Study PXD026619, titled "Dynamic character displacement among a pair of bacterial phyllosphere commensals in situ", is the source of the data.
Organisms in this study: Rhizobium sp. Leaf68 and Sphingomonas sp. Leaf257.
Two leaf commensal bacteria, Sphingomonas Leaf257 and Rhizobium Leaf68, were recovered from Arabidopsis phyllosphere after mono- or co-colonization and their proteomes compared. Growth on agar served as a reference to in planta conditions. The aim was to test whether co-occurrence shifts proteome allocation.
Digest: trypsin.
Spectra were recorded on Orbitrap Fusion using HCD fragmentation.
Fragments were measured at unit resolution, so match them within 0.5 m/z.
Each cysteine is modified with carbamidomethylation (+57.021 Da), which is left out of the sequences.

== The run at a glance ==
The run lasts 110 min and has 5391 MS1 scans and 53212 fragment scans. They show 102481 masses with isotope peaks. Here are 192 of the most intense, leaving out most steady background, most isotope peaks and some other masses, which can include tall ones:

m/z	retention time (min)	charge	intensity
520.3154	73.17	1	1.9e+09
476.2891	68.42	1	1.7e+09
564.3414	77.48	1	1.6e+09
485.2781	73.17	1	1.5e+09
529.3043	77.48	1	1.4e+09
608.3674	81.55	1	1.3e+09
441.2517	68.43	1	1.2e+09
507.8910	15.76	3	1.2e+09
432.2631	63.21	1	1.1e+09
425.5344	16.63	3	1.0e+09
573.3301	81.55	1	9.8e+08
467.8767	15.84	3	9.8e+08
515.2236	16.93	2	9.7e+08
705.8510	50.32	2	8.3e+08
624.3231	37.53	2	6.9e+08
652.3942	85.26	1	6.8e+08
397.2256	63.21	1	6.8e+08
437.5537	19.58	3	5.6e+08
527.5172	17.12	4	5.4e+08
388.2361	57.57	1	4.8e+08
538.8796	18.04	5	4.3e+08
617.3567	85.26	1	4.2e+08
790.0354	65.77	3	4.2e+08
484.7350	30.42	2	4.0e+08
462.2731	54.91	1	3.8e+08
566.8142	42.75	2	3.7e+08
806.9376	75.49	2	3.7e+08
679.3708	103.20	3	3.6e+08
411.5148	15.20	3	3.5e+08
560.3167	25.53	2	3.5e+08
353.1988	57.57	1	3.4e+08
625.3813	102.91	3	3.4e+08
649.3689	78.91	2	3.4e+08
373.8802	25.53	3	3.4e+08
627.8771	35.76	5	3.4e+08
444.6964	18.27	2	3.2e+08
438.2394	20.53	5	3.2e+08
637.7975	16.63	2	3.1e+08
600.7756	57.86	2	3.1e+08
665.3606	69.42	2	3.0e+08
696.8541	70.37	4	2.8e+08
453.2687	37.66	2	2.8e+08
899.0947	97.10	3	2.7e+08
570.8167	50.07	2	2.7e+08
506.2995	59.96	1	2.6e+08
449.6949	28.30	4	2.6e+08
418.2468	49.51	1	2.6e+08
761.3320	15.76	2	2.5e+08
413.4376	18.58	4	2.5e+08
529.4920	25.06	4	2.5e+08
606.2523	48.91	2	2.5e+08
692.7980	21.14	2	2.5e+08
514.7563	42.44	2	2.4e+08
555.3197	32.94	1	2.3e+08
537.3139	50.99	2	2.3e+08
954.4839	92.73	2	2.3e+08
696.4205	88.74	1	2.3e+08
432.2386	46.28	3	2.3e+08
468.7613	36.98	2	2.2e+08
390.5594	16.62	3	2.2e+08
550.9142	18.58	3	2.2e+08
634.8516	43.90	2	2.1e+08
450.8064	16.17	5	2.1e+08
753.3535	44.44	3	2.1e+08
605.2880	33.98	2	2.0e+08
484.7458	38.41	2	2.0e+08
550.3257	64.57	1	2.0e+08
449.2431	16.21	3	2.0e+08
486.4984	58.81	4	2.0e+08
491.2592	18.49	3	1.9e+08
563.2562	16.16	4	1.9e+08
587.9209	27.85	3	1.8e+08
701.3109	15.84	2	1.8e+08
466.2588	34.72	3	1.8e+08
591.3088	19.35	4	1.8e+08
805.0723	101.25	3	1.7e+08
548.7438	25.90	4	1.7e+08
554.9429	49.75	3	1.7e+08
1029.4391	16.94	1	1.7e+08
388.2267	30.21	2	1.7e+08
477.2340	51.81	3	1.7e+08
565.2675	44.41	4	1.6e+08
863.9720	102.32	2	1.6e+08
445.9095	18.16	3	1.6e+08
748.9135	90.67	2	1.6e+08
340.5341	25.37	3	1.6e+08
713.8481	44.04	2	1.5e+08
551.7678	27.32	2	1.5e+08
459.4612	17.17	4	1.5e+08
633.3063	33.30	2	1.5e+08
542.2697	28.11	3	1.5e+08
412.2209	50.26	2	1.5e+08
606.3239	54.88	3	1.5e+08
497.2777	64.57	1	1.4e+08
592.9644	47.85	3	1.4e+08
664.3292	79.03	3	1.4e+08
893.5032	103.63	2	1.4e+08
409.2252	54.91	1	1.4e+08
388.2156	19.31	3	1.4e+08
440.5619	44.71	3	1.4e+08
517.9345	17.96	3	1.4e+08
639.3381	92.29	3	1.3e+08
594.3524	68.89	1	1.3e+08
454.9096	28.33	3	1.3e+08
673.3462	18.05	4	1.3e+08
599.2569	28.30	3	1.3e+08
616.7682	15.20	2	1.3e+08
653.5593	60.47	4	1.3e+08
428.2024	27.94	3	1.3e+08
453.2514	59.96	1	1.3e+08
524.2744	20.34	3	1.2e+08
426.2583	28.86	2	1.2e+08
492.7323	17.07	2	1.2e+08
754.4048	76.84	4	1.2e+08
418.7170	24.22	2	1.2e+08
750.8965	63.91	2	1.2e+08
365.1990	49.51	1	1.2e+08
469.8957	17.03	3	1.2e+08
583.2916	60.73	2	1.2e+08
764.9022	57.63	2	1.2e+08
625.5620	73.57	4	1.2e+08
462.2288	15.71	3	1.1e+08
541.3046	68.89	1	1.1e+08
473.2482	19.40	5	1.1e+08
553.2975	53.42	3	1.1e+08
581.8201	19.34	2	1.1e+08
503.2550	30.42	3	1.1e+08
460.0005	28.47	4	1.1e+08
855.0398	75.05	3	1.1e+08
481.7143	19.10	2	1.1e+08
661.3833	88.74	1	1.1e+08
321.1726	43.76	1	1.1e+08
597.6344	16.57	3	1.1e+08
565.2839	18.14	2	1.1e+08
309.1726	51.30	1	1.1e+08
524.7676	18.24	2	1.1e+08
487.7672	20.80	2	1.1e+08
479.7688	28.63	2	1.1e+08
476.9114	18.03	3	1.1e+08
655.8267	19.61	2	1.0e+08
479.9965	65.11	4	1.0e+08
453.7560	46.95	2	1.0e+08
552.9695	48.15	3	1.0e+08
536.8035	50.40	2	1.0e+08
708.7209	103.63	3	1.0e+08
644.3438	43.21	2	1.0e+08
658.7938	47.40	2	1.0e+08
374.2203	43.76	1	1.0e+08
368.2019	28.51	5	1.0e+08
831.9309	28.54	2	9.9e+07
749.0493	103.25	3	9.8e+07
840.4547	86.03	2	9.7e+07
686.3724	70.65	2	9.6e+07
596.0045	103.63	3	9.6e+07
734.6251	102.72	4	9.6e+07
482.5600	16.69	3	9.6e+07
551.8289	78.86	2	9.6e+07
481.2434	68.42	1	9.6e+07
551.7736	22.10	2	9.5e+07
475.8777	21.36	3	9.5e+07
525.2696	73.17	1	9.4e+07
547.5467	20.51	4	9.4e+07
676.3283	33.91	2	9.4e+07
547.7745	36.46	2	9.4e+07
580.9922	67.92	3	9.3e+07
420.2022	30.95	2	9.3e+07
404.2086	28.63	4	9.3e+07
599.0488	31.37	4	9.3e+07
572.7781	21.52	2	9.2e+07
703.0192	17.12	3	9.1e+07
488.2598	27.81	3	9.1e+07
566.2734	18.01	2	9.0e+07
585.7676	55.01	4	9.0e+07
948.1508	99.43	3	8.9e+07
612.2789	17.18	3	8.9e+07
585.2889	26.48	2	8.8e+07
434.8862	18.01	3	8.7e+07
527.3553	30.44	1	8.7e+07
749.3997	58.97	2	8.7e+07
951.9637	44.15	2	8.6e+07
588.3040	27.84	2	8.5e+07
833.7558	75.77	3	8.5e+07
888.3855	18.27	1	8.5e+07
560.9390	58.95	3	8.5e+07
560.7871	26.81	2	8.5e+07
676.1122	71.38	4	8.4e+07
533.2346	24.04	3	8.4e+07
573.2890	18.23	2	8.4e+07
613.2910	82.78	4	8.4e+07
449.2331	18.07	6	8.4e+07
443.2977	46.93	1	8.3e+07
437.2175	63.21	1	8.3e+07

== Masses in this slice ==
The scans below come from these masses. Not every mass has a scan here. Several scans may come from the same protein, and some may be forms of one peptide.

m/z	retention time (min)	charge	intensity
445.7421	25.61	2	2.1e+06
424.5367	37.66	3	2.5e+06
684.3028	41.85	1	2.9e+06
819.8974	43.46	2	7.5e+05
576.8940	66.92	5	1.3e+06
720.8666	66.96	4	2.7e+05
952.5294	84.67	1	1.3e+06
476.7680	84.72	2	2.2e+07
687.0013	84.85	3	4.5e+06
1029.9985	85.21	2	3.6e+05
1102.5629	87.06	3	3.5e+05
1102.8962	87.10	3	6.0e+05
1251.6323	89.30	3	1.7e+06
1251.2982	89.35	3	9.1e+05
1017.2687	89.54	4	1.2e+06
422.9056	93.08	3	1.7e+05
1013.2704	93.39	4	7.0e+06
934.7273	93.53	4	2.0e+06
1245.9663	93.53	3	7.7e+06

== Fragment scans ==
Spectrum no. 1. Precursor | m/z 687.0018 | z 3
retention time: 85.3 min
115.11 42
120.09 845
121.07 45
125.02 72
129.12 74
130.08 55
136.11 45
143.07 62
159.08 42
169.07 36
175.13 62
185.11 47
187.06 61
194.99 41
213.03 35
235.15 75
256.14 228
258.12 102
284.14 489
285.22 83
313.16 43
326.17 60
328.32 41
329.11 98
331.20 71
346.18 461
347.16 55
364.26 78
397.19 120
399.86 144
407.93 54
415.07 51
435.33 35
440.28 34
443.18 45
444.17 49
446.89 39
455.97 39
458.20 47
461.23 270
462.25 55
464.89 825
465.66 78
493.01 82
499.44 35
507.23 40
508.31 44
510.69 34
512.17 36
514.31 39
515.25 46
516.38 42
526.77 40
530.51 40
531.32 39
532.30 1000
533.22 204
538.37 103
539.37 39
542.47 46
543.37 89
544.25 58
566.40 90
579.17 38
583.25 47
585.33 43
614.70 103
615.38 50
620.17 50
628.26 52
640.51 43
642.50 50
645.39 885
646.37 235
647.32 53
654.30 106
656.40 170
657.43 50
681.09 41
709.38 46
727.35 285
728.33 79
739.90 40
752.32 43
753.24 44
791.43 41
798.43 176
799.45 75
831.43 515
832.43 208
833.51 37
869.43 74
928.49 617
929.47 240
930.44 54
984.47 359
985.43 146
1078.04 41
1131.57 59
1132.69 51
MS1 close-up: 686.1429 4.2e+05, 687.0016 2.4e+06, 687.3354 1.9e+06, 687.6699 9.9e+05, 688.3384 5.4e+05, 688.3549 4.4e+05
Interpreted peaks: 175.13 [y1], 346.18 [y3], 461.23 [y4], 532.30 [y5], 645.39 [y6], 831.43 [y7], 928.49 [y8], 464.89 [y8^2], 538.37 [y9^2], 331.20 [b3], 543.37 [b5], 656.40 [b6], 727.35 [b7], 798.43 [b8], 399.86 [b8^2], 869.43 [b9], 435.33 [b9^2], 984.47 [b10], 493.01 [b10^2], 1131.57 [b11], 566.40 [b11^2], 614.70 [b12^2], 443.18 [y4-18], 444.17 [y4-17], 514.31 [y5-18], 313.16 [b3-18], 709.38 [b7-18], 329.11 [y3-17 or b6^2], 120.09 [immonium F], 159.08 [immonium W], 462.25 [y4+i], 533.22 [y5+i], 646.37 [y6+i], 657.43 [b6+i], 728.33 [b7+i], 799.45 [b8+i], 832.43 [y7+i], 929.47 [y8+i], 985.43 [b10+i], 1132.69 [b11+i]
Sequence: KSDPDLAAADFPWIADNGR
Estimated probability: 99%
Runners-up: none found
Source protein: Alkyl hydroperoxide reductase C (N4G62_00540, A0ABU5LKP4, Sphingomonas sanguinis)

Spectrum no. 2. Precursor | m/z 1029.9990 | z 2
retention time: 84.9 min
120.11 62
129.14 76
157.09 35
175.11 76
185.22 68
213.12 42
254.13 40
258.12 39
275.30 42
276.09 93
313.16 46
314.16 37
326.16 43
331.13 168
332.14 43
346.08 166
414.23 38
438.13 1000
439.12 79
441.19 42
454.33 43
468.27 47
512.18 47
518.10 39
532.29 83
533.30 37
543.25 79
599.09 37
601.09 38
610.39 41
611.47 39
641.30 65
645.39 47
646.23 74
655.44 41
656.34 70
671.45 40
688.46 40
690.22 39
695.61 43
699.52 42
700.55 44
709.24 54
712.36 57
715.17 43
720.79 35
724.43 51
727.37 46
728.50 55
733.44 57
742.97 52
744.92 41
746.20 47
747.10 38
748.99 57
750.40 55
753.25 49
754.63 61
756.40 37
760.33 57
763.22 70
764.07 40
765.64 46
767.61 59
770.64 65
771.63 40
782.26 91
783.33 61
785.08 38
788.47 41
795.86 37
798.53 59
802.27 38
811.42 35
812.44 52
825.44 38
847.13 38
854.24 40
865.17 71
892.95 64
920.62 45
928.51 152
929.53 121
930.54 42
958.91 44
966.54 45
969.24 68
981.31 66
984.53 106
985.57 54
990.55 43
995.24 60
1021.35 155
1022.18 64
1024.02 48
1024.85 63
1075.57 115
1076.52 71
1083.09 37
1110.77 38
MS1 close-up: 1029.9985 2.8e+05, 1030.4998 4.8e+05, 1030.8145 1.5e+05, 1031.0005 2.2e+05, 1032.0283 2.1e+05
The same neutral mass as scan 1, at another charge and at about the same time. Shared peaks include scan 1's b6, b7, b10, y1, y3, y5, y6 and y8.
Interpreted peaks: 175.11 [y1], 346.08 [y3], 532.29 [y5], 645.39 [y6], 928.51 [y8], 1075.57 [y9], 331.13 [b3], 543.25 [b5], 656.34 [b6], 727.37 [b7], 984.53 [b10], 157.09 [y1-18], 313.16 [b3-18], 120.11 [immonium F], 533.30 [y5+i], 985.57 [b10+i], 1076.52 [y9+i]
Sequence: KSDPDLAAADFPWIADNGR
Estimated probability: 99%
Runners-up: none found
Source protein: Alkyl hydroperoxide reductase C (N4G62_00540, A0ABU5LKP4, Sphingomonas sanguinis)

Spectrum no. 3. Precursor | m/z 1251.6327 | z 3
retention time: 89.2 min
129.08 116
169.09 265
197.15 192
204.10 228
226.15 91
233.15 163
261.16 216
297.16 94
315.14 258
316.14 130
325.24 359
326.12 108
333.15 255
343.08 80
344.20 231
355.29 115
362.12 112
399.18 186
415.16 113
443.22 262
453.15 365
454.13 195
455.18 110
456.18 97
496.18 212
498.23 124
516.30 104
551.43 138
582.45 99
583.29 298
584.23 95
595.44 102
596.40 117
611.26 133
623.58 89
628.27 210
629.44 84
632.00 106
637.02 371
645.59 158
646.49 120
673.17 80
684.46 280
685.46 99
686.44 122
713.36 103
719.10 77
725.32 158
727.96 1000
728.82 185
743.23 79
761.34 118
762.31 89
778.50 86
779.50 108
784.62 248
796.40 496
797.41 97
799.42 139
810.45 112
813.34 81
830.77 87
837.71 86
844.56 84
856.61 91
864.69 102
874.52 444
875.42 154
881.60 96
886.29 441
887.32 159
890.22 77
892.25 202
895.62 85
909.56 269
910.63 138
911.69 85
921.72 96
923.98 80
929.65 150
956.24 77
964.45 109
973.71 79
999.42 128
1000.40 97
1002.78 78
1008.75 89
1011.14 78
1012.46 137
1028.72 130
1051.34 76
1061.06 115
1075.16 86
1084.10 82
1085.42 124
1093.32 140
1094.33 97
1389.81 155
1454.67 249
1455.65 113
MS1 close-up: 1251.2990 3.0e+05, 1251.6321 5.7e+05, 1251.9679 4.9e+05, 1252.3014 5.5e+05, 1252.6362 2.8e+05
Interpreted peaks: 204.10 [y2], 333.15 [y3], 496.18 [y4], 583.29 [y5], 684.46 [y6], 343.08 [y6^2], 799.42 [y7], 886.29 [y8], 999.42 [y9], 1454.67 [y14], 727.96 [y14^2], 956.24 [y19^2], 261.16 [b2], 362.12 [b3], 761.34 [b7], 874.52 [b8], 595.44 [b11^2], 1389.81 [b13], 921.72 [b17^2], 1093.32 [b21^2], 129.08 [y1-18], 315.14 [y3-18], 1011.14 [y20-18^2], 344.20 [b3-18], 443.22 [b4-18], 743.23 [b7-18], 637.02 [b12-18^2], 233.15 [a2], 784.62 [y15^2 or b15-18^2], 1084.10 [y21^2 or b21-18^2], 584.23 [y5+i], 685.46 [y6+i], 875.42 [b8+i], 887.32 [y8+i], 1000.40 [y9+i], 1455.65 [y14+i]
Sequence: M(ox)LTVGDKLPAFTVPVQQGTNALPAGETISDTSYEGK with an M+1 precursor
Estimated probability: 65%
Runners-up: M(ox)LTVGDKLPAFTVPVQQGTNALPAGETLSDTSYEGK with an M+1 precursor (prob. 30%)
I/L variants: identical fragment masses.
Source protein: Alkyl hydroperoxide reductase C (N4G62_00540, A0ABU5LKP4, Sphingomonas sanguinis)

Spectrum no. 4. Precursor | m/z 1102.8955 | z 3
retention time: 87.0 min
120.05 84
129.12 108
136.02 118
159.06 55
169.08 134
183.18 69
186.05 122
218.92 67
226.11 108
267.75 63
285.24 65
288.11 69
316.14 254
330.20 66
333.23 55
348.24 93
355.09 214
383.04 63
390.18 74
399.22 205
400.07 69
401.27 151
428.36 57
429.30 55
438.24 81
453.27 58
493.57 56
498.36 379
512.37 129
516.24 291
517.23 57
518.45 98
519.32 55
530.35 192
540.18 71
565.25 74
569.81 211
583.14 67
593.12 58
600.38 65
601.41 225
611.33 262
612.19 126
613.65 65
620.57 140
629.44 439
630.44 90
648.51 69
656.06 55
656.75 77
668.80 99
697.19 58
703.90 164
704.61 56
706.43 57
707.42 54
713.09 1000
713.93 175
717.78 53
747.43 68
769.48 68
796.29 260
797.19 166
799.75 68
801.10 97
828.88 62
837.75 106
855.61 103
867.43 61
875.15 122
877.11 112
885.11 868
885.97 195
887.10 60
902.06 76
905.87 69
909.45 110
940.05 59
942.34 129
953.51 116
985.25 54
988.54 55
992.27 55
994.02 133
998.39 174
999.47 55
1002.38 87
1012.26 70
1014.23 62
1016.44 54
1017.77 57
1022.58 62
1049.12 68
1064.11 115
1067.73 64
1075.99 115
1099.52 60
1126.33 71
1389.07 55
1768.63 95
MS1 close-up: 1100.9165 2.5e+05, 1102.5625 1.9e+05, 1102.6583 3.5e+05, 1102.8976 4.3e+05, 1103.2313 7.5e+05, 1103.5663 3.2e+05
Interpreted peaks: 333.23 [y2], 518.45 [y4], 998.39 [y8], 801.10 [y14^2], 1768.63 [y16], 885.11 [y16^2], 1389.07 [y26^2], 530.35 [b5], 629.44 [b6], 953.51 [b9], 620.57 [b12^2], 713.09 [b14^2], 769.48 [b15^2], 129.12 [y1-18], 316.14 [y2-17], 512.37 [b5-18], 611.33 [b6-18], 183.18 [a2], 401.27 [a4], 120.05 [immonium F], 136.02 [immonium Y], 159.06 [immonium W], 612.19 [b6-18+i], 630.44 [b6+i], 999.47 [y8+i]
Sequence: LPAFTVPVQQGTNALPAGETISDTSYEGKWK with an M+1 precursor
Estimated probability: 60%
Runners-up: LPAFTVPVQQGTNALPAGETLSDTSYEGKWK with an M+1 precursor (prob. 30%)
I/L variants: identical fragment masses.
Source protein: Alkyl hydroperoxide reductase C (N4G62_00540, A0ABU5LKP4, Sphingomonas sanguinis)

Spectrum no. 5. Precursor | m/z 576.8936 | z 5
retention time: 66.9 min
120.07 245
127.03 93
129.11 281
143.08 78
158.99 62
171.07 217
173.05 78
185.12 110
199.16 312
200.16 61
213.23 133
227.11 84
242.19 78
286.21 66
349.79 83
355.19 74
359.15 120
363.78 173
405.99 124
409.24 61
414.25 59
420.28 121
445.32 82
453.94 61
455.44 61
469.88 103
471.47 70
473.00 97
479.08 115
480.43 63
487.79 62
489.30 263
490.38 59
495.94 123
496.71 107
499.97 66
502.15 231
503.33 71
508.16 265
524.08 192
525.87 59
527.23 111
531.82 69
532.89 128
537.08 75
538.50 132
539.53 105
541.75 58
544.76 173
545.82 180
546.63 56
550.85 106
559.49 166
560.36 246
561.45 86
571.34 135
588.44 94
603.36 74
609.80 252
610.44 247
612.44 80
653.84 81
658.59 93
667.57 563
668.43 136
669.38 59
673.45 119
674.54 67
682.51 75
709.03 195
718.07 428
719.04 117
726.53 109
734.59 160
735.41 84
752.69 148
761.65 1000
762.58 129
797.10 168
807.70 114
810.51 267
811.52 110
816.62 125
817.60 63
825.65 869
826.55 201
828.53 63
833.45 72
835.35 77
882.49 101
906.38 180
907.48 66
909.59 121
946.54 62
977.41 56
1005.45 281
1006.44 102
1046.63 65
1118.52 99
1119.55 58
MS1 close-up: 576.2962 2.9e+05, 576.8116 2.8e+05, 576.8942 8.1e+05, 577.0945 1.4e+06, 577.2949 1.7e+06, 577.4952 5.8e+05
Interpreted peaks: 489.30 [y3], 560.36 [y4], 673.45 [y5], 810.51 [y6], 405.99 [y6^2], 909.59 [y7], 455.44 [y7^2], 1046.63 [y8], 667.57 [y11^2], 718.07 [y12^2], 761.65 [y13^2], 797.10 [y14^2], 825.65 [y15^2], 835.35 [b7], 906.38 [b8], 1005.45 [b9], 1118.52 [b10], 129.11 [y1-18], 286.21 [y2-17], 120.07 [immonium F], 158.99 [immonium W], 490.38 [y3+i], 561.45 [y4+i], 674.54 [y5+i], 811.52 [y6+i], 907.48 [b8+i], 1006.44 [b9+i], 1119.55 [b10+i]
Sequence: DDFADRDAVLIGASTDTAHVHLAWRK
Estimated probability: 99%
Runners-up: none found
Source protein: a variant or close relative of Alkyl hydroperoxide reductase C (N4G62_00540, A0ABU5LKP4, Sphingomonas sanguinis)

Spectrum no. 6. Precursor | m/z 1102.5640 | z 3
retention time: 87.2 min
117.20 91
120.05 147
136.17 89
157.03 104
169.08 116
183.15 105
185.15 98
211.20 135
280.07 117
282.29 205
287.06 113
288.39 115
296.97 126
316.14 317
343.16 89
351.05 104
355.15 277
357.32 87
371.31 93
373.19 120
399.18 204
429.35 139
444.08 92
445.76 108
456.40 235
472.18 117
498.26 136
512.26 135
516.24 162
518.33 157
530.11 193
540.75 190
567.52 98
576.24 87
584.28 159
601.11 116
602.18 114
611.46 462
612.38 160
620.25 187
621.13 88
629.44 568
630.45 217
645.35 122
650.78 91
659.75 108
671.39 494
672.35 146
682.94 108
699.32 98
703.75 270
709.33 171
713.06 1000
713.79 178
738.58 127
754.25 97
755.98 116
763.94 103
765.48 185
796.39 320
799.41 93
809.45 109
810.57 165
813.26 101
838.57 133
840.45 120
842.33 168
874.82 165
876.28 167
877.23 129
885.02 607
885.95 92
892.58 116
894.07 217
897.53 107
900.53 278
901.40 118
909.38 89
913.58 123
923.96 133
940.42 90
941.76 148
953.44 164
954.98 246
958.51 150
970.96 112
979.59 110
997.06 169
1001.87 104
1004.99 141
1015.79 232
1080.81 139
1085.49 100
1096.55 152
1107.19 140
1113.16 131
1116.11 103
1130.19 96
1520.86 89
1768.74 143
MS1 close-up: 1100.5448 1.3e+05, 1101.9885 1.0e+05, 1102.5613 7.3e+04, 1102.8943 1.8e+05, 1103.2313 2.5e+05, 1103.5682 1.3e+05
Interpreted peaks: 518.33 [y4], 810.57 [y6], 897.53 [y7], 1768.74 [y16], 885.02 [y16^2], 941.76 [y17^2], 1113.16 [y21^2], 211.20 [b2], 282.29 [b3], 429.35 [b4], 629.44 [b6], 953.44 [b9], 713.06 [b14^2], 997.06 [b20^2], 316.14 [y2-17], 512.26 [b5-18], 611.46 [b6-18], 183.15 [a2], 120.05 [immonium F], 136.17 [immonium Y], 612.38 [b6-18+i], 630.45 [b6+i]
Sequence: LPAFTVPVQQGTNALPAGETISDTSYEGKWK
Estimated probability: 45%
Runners-up: LPAFTVPVQQGTNALPAGETLSDTSYEGKWK (prob. 45%)
I/L variants: identical fragment masses.
Source protein: Alkyl hydroperoxide reductase C (N4G62_00540, A0ABU5LKP4, Sphingomonas sanguinis)

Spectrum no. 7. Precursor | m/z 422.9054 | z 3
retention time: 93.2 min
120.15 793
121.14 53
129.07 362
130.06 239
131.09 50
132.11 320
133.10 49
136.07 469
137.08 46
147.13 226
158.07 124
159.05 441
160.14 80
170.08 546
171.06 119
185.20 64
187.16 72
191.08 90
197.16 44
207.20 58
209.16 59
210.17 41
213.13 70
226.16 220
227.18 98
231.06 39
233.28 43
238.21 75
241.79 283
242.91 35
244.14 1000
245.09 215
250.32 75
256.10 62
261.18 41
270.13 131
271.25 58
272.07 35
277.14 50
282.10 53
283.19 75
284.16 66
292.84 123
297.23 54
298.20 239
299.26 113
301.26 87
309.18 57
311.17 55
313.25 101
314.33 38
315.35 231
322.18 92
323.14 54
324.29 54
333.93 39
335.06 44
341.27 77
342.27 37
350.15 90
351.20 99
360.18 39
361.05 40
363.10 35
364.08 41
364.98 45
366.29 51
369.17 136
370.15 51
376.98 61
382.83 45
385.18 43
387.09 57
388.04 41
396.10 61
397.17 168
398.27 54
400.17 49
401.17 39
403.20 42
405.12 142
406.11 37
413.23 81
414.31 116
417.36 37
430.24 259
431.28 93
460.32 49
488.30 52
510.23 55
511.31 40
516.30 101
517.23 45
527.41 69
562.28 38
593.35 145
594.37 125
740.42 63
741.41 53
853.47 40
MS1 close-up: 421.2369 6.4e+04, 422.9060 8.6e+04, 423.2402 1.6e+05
Interpreted peaks: 147.13 [y1], 244.14 [y2], 430.24 [y3], 593.35 [y4], 740.42 [y5], 853.47 [y6], 315.35 [b2], 158.07 [b2^2], 414.31 [b3], 527.41 [b4], 129.07 [y1-18], 226.16 [y2-18], 413.23 [y3-17], 298.20 [b2-17], 397.17 [b3-17], 120.15 [immonium F], 136.07 [immonium Y], 159.05 [immonium W], 398.27 [b3-17+i], 431.28 [y3+i]
Sequence: WKVLFYWPK
Estimated probability: 95%
Runners-up: none found
Source protein: Alkyl hydroperoxide reductase C (N4G62_00540, A0ABU5LKP4, Sphingomonas sanguinis)

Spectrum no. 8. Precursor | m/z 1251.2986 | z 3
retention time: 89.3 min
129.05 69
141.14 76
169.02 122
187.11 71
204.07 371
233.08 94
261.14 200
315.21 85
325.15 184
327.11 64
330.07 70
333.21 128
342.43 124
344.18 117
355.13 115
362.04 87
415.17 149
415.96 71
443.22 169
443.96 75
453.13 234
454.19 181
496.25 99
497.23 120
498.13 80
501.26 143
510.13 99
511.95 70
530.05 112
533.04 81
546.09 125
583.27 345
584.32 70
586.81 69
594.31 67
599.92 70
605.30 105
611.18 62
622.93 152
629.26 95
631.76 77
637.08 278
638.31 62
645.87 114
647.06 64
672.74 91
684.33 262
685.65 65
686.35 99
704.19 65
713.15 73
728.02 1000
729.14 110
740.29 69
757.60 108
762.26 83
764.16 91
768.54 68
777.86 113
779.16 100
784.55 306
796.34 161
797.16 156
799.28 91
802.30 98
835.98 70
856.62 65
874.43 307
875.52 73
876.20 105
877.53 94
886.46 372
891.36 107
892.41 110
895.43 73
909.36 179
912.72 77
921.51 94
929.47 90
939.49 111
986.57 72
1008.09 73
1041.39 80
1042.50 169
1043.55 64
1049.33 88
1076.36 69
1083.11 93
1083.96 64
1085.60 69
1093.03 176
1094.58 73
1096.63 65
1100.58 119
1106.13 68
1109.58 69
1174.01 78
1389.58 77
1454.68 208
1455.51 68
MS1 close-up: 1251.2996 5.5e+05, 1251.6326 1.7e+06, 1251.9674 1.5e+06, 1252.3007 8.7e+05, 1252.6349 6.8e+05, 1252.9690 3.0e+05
Interpreted peaks: 204.07 [y2], 333.21 [y3], 496.25 [y4], 583.27 [y5], 684.33 [y6], 799.28 [y7], 886.46 [y8], 1100.58 [y10], 1454.68 [y14], 728.02 [y14^2], 784.55 [y15^2], 261.14 [b2], 874.43 [b8], 1042.50 [b10], 645.87 [b12^2], 921.51 [b17^2], 1093.03 [b21^2], 129.05 [y1-18], 187.11 [y2-17], 315.21 [y3-18], 344.18 [b3-18], 443.22 [b4-18], 233.08 [a2], 605.30 [a6], 584.32 [y5+i], 875.52 [b8+i], 1043.55 [b10+i], 1455.51 [y14+i]
Sequence: M(ox)LTVGDKLPAFTVPVQQGTNALPAGETISDTSYEGK
Estimated probability: 70%
Runners-up: M(ox)LTVGDKLPAFTVPVQQGTNALPAGETLSDTSYEGK (prob. 25%)
I/L variants: identical fragment masses.
Source protein: Alkyl hydroperoxide reductase C (N4G62_00540, A0ABU5LKP4, Sphingomonas sanguinis)

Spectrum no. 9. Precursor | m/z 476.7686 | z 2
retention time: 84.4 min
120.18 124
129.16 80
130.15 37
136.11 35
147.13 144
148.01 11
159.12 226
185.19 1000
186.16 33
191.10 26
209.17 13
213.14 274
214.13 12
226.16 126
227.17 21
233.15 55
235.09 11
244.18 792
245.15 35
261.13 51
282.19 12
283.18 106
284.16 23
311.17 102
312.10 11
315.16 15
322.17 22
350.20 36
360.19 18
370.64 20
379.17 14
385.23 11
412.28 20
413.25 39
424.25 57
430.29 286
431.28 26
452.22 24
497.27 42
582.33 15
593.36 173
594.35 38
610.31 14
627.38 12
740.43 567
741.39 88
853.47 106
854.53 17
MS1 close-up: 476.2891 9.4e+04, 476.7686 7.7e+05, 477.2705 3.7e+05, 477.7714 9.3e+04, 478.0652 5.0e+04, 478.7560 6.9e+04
Compared with scan 7, this peptide measures about 314.17 Da lighter. The peaks in common include that scan's y1, y2, y3, y4, y5 and y6. Moved by the same mass: scan 7's b4 to 213.14 (b2 here).
Interpreted peaks: 147.13 [y1], 244.18 [y2], 430.29 [y3], 593.36 [y4], 740.43 [y5], 370.64 [y5^2], 853.47 [y6], 213.14 [b2], 129.16 [y1-18], 226.16 [y2-18], 412.28 [y3-18], 413.25 [y3-17], 185.19 [a2], 120.18 [immonium F], 136.11 [immonium Y], 159.12 [immonium W], 431.28 [y3+i], 594.35 [y4+i], 741.39 [y5+i], 854.53 [y6+i]
Sequence: VLFYWPK
Estimated probability: 99%
Runners-up: none found
Source protein: Alkyl hydroperoxide reductase C (N4G62_00540, A0ABU5LKP4, Sphingomonas sanguinis)

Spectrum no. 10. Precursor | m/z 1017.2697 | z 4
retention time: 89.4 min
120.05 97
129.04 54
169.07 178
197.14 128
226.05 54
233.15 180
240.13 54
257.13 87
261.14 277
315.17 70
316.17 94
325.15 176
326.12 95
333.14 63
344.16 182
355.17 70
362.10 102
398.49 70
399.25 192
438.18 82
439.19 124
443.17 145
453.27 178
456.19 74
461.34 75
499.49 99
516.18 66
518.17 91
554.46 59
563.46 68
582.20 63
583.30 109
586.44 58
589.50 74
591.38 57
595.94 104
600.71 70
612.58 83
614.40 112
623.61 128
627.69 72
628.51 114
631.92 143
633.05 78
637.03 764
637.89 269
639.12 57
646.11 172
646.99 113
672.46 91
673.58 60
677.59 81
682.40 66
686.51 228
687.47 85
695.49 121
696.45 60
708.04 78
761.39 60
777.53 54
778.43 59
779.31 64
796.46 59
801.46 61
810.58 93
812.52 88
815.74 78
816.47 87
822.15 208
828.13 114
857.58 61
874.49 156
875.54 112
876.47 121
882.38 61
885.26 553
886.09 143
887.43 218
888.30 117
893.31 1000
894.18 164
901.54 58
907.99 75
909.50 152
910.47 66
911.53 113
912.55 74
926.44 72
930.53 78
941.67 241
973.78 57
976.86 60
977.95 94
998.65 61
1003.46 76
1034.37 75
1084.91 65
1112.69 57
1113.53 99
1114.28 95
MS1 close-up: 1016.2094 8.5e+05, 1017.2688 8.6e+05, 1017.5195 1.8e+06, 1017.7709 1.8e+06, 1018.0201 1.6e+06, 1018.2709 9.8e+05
Interpreted peaks: 333.14 [y2], 810.58 [y6], 998.65 [y8], 1113.53 [y9], 885.26 [y16^2], 893.31 [y25^3], 261.14 [b2], 362.10 [b3], 761.39 [b7], 874.49 [b8], 646.11 [b12^2], 695.49 [b13^2], 316.17 [y2-17], 344.16 [b3-18], 637.03 [b12-18^2], 233.15 [a2], 443.17 [b4-18 or y3-18], 518.17 [b5 or y4], 120.05 [immonium F], 875.54 [b8+i]
Sequence: M(ox)LTVGDKLPAFTVPVQQGTNALPAGETISDTSYEGKWK
Estimated probability: 70%
Runners-up: M(ox)LTVGDKLPAFTVPVQQGTNALPAGETLSDTSYEGKWK (prob. 25%)
I/L variants: identical fragment masses.
Source protein: Alkyl hydroperoxide reductase C (N4G62_00540, A0ABU5LKP4, Sphingomonas sanguinis)

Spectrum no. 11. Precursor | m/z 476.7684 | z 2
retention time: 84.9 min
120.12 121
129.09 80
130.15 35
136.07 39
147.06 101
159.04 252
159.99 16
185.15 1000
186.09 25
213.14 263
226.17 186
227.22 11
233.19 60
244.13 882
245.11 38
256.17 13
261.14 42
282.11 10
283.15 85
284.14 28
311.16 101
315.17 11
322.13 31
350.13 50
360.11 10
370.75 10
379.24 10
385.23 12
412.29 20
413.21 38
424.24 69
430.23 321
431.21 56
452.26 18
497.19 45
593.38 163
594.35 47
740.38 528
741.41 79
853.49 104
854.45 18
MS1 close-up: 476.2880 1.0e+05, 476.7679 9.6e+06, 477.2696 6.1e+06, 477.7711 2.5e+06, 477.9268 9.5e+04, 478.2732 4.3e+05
The same precursor as scan 9 and at about the same time. Shared peaks include scan 9's b2, y1, y2, y3, y4, y5 and y6.
Interpreted peaks: 147.06 [y1], 244.13 [y2], 430.23 [y3], 593.38 [y4], 740.38 [y5], 853.49 [y6], 213.14 [b2], 129.09 [y1-18], 226.17 [y2-18], 413.21 [y3-17], 185.15 [a2], 120.12 [immonium F], 136.07 [immonium Y], 159.04 [immonium W], 431.21 [y3+i], 594.35 [y4+i], 741.41 [y5+i], 854.45 [y6+i]
Sequence: VLFYWPK
Estimated probability: 99%
Runners-up: none found
Source protein: Alkyl hydroperoxide reductase C (N4G62_00540, A0ABU5LKP4, Sphingomonas sanguinis)

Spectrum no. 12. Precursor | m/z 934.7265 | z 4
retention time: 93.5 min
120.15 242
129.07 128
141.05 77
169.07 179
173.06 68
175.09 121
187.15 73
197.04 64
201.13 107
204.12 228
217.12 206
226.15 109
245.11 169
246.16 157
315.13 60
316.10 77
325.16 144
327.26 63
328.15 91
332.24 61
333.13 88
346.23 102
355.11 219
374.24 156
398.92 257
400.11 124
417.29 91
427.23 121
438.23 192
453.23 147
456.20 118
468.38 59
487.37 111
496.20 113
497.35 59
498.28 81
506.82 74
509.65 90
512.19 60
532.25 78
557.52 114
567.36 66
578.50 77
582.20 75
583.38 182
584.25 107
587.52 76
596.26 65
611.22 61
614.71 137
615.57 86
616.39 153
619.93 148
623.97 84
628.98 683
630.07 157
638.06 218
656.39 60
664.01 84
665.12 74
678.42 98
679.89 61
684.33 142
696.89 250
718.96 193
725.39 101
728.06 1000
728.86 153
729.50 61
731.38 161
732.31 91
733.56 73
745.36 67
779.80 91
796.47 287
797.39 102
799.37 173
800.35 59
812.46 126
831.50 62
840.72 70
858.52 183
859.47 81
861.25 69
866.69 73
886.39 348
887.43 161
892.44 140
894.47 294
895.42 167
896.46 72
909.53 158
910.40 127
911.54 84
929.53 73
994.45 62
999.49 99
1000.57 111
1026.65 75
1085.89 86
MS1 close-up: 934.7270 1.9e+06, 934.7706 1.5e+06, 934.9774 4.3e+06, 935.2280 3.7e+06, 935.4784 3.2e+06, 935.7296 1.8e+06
Interpreted peaks: 204.12 [y2], 333.13 [y3], 496.20 [y4], 583.38 [y5], 684.33 [y6], 799.37 [y7], 886.39 [y8], 999.49 [y9], 728.06 [y14^2], 245.11 [b2], 346.23 [b3], 745.36 [b7], 858.52 [b8], 1026.65 [b10], 587.52 [b11^2], 638.06 [b12^2], 129.07 [y1-18], 187.15 [y2-17], 315.13 [y3-18], 328.15 [b3-18], 427.23 [b4-18], 628.98 [b12-18^2], 217.12 [a2], 417.29 [a4], 120.15 [immonium F], 800.35 [y7+i], 859.47 [b8+i], 887.43 [y8+i]
Sequence: MLTVGDKLPAFTVPVQQGTNALPAGETISDTSYEGK
Estimated probability: 65%
Runners-up: MLTVGDKLPAFTVPVQQGTNALPAGETLSDTSYEGK (prob. 25%)
I/L variants: identical fragment masses.
Source protein: Alkyl hydroperoxide reductase C (N4G62_00540, A0ABU5LKP4, Sphingomonas sanguinis)

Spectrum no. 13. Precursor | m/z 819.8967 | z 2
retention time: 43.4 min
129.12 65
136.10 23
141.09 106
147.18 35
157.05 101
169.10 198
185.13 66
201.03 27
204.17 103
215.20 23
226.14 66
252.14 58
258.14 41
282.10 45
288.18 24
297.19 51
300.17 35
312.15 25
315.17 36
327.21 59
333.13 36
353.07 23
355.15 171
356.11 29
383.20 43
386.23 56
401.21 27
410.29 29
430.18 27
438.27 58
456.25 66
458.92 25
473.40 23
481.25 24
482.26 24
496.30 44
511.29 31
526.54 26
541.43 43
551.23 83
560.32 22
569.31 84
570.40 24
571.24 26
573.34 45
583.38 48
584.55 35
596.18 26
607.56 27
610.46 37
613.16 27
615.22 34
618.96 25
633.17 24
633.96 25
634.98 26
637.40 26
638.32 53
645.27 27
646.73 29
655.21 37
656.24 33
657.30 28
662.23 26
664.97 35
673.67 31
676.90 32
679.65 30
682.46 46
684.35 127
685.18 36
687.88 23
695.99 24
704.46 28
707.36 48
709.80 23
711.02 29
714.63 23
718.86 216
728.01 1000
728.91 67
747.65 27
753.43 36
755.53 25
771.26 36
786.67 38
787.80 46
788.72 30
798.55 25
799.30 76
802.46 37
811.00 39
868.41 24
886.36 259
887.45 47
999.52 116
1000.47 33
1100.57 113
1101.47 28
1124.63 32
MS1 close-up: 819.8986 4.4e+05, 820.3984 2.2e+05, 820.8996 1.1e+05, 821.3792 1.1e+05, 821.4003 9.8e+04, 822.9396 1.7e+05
Interpreted peaks: 147.18 [y1], 204.17 [y2], 333.13 [y3], 496.30 [y4], 583.38 [y5], 684.35 [y6], 799.30 [y7], 886.36 [y8], 999.52 [y9], 1100.57 [y10], 551.23 [y10^2], 728.01 [y14^2], 185.13 [b2], 410.29 [b5], 753.43 [b8], 129.12 [y1-18], 315.17 [y3-18], 868.41 [y8-18], 718.86 [y14-18^2], 157.05 [a2], 511.29 [a6], 136.10 [immonium Y], 685.18 [y6+i], 887.45 [y8+i], 1000.47 [y9+i], 1101.47 [y10+i]
Sequence: ALPAGETISDTSYEGK
Estimated probability: 65%
Runners-up: ALPAGETLSDTSYEGK (prob. 30%)
I/L variants: identical fragment masses.
Source protein: Alkyl hydroperoxide reductase C (N4G62_00540, A0ABU5LKP4, Sphingomonas sanguinis)

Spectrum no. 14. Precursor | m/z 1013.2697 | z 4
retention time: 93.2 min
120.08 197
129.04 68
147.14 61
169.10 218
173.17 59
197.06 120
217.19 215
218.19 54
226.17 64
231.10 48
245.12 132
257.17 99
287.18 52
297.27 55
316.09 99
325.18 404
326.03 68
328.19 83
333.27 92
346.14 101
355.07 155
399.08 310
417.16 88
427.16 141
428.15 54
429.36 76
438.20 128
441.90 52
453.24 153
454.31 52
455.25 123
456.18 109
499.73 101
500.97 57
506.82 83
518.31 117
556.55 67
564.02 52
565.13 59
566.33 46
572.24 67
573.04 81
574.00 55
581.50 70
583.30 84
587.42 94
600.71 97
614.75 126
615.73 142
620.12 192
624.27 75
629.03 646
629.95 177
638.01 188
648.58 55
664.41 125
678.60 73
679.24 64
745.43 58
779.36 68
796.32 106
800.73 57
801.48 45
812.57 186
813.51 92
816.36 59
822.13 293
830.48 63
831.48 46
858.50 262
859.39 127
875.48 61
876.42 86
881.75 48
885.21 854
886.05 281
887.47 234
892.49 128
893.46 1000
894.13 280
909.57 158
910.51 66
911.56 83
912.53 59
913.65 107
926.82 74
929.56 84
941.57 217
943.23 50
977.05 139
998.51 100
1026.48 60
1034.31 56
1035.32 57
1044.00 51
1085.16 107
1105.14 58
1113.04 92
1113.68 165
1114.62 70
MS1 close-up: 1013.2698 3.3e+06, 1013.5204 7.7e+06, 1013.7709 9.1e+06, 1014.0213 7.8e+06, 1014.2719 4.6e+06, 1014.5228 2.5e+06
Interpreted peaks: 147.14 [y1], 333.27 [y2], 518.31 [y4], 998.51 [y8], 499.73 [y8^2], 885.21 [y16^2], 941.57 [y17^2], 977.05 [y18^2], 1113.04 [y21^2], 893.46 [y25^3], 245.12 [b2], 346.14 [b3], 745.43 [b7], 858.50 [b8], 1026.48 [b10], 587.42 [b11^2], 638.01 [b12^2], 913.65 [b17^2], 316.09 [y2-17], 328.19 [b3-18], 427.16 [b4-18], 629.03 [b12-18^2], 217.19 [a2], 120.08 [immonium F], 428.15 [b4-18+i], 859.39 [b8+i]
Sequence: MLTVGDKLPAFTVPVQQGTNALPAGETISDTSYEGKWK
Estimated probability: 70%
Runners-up: MLTVGDKLPAFTVPVQQGTNALPAGETLSDTSYEGKWK (prob. 25%)
I/L variants: identical fragment masses.
Source protein: Alkyl hydroperoxide reductase C (N4G62_00540, A0ABU5LKP4, Sphingomonas sanguinis)

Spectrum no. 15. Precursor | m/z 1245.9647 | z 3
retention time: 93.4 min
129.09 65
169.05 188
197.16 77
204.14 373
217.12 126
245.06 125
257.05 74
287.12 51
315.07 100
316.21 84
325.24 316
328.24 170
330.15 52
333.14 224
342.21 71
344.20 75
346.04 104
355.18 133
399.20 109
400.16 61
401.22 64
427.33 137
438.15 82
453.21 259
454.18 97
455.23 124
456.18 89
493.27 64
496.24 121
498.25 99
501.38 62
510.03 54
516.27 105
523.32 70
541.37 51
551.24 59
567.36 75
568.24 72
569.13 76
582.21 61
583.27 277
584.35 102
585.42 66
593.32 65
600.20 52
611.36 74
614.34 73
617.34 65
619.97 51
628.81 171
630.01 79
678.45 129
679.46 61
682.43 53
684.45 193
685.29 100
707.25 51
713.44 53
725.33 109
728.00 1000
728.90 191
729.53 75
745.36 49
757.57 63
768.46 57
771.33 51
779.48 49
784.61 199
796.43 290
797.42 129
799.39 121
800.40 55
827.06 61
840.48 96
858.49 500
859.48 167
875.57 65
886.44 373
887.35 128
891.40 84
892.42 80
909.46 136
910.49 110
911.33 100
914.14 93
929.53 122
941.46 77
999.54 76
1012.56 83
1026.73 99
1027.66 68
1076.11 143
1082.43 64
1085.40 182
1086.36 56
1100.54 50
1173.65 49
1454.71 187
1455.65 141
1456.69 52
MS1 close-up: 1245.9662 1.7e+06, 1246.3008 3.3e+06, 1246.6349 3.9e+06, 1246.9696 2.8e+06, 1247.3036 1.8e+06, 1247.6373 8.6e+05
Interpreted peaks: 204.14 [y2], 333.14 [y3], 496.24 [y4], 583.27 [y5], 684.45 [y6], 799.39 [y7], 886.44 [y8], 999.54 [y9], 1100.54 [y10], 1454.71 [y14], 728.00 [y14^2], 784.61 [y15^2], 245.06 [b2], 617.34 [b6], 745.36 [b7], 858.49 [b8], 1173.65 [b11], 1085.40 [b21^2], 129.09 [y1-18], 1082.43 [y10-18], 328.24 [b3-18], 427.33 [b4-18], 840.48 [b8-18], 1076.11 [b21-18^2], 217.12 [a2], 584.35 [y5+i], 685.29 [y6+i], 800.40 [y7+i], 859.48 [b8+i], 887.35 [y8+i], 1455.65 [y14+i]
Sequence: MLTVGDKLPAFTVPVQQGTNALPAGETISDTSYEGK
Estimated probability: 70%
Runners-up: MLTVGDKLPAFTVPVQQGTNALPAGETLSDTSYEGK (prob. 25%)
I/L variants: identical fragment masses.
Source protein: Alkyl hydroperoxide reductase C (N4G62_00540, A0ABU5LKP4, Sphingomonas sanguinis)

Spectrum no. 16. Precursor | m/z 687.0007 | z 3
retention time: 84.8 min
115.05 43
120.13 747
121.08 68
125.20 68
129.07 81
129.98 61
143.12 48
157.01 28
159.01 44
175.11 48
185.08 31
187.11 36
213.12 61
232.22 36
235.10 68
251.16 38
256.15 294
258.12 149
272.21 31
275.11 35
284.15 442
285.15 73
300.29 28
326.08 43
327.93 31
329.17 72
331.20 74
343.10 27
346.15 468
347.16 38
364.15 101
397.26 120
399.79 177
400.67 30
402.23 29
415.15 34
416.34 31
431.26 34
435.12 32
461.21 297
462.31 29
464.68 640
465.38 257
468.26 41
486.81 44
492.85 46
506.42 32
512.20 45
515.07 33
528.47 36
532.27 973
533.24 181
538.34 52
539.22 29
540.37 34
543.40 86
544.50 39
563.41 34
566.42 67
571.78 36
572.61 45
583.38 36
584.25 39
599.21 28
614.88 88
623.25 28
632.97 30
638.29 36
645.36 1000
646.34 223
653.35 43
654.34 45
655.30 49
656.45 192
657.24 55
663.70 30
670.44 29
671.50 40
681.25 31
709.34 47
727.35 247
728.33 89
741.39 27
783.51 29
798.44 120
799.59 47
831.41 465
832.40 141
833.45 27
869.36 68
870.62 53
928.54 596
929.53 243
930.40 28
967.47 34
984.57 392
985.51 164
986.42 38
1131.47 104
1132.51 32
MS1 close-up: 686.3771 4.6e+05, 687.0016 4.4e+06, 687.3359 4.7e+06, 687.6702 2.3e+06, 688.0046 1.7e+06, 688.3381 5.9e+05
Same neutral mass as scan 2, in a different charge state and at about the same time. Shared peaks include scan 2's b6, b7, b10, y1, y3, y5, y6 and y8.
Interpreted peaks: 175.11 [y1], 232.22 [y2], 346.15 [y3], 461.21 [y4], 532.27 [y5], 645.36 [y6], 831.41 [y7], 928.54 [y8], 464.68 [y8^2], 538.34 [y9^2], 331.20 [b3], 543.40 [b5], 656.45 [b6], 727.35 [b7], 364.15 [b7^2], 798.44 [b8], 399.79 [b8^2], 869.36 [b9], 984.57 [b10], 492.85 [b10^2], 1131.47 [b11], 614.88 [b12^2], 638.29 [b6-18], 709.34 [b7-18], 120.13 [immonium F], 462.31 [y4+i], 533.24 [y5+i], 544.50 [b5+i], 646.34 [y6+i], 728.33 [b7+i], 799.59 [b8+i], 832.40 [y7+i], 929.53 [y8+i], 985.51 [b10+i], 1132.51 [b11+i]
Sequence: KSDPDLAAADFPWIADNGR
Estimated probability: 99%
Runners-up: none found
Source protein: Alkyl hydroperoxide reductase C (N4G62_00540, A0ABU5LKP4, Sphingomonas sanguinis)

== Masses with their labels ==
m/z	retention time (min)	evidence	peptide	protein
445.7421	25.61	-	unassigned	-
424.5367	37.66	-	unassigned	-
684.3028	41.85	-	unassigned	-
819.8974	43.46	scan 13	ALPAGETISDTSYEGK (I or L uncertain)	Alkyl hydroperoxide reductase C (A0ABU5LKP4)
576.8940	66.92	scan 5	DDFADRDAVLIGASTDTAHVHLAWRK	a variant or close relative of Alkyl hydroperoxide reductase C (A0ABU5LKP4)
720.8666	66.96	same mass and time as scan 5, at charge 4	DDFADRDAVLIGASTDTAHVHLAWRK	a variant or close relative of Alkyl hydroperoxide reductase C (A0ABU5LKP4)
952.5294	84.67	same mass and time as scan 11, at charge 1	VLFYWPK	Alkyl hydroperoxide reductase C (A0ABU5LKP4)
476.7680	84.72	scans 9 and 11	VLFYWPK	Alkyl hydroperoxide reductase C (A0ABU5LKP4)
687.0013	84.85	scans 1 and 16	KSDPDLAAADFPWIADNGR	Alkyl hydroperoxide reductase C (A0ABU5LKP4)
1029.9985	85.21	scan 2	KSDPDLAAADFPWIADNGR	Alkyl hydroperoxide reductase C (A0ABU5LKP4)
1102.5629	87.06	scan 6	LPAFTVPVQQGTNALPAGETISDTSYEGKWK (I or L uncertain)	Alkyl hydroperoxide reductase C (A0ABU5LKP4)
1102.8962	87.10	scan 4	LPAFTVPVQQGTNALPAGETISDTSYEGKWK with an M+1 precursor (I or L uncertain)	Alkyl hydroperoxide reductase C (A0ABU5LKP4)
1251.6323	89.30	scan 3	M(ox)LTVGDKLPAFTVPVQQGTNALPAGETISDTSYEGK with an M+1 precursor (I or L uncertain)	Alkyl hydroperoxide reductase C (A0ABU5LKP4)
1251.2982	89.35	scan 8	M(ox)LTVGDKLPAFTVPVQQGTNALPAGETISDTSYEGK (I or L uncertain)	Alkyl hydroperoxide reductase C (A0ABU5LKP4)
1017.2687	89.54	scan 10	M(ox)LTVGDKLPAFTVPVQQGTNALPAGETISDTSYEGKWK (I or L uncertain)	Alkyl hydroperoxide reductase C (A0ABU5LKP4)
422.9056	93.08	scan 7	WKVLFYWPK	Alkyl hydroperoxide reductase C (A0ABU5LKP4)
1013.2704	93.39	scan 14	MLTVGDKLPAFTVPVQQGTNALPAGETISDTSYEGKWK (I or L uncertain)	Alkyl hydroperoxide reductase C (A0ABU5LKP4)
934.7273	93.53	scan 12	MLTVGDKLPAFTVPVQQGTNALPAGETISDTSYEGK (I or L uncertain)	Alkyl hydroperoxide reductase C (A0ABU5LKP4)
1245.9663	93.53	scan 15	MLTVGDKLPAFTVPVQQGTNALPAGETISDTSYEGK (I or L uncertain)	Alkyl hydroperoxide reductase C (A0ABU5LKP4)

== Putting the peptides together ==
- Scans 1, 2, 3, 4, 5, 6, 7, 8, 9, 10, 11, 12, 13, 14, 15 and 16: 8 peptides of Alkyl hydroperoxide reductase C (N4G62_00540, A0ABU5LKP4, Sphingomonas sanguinis) or of its close relatives.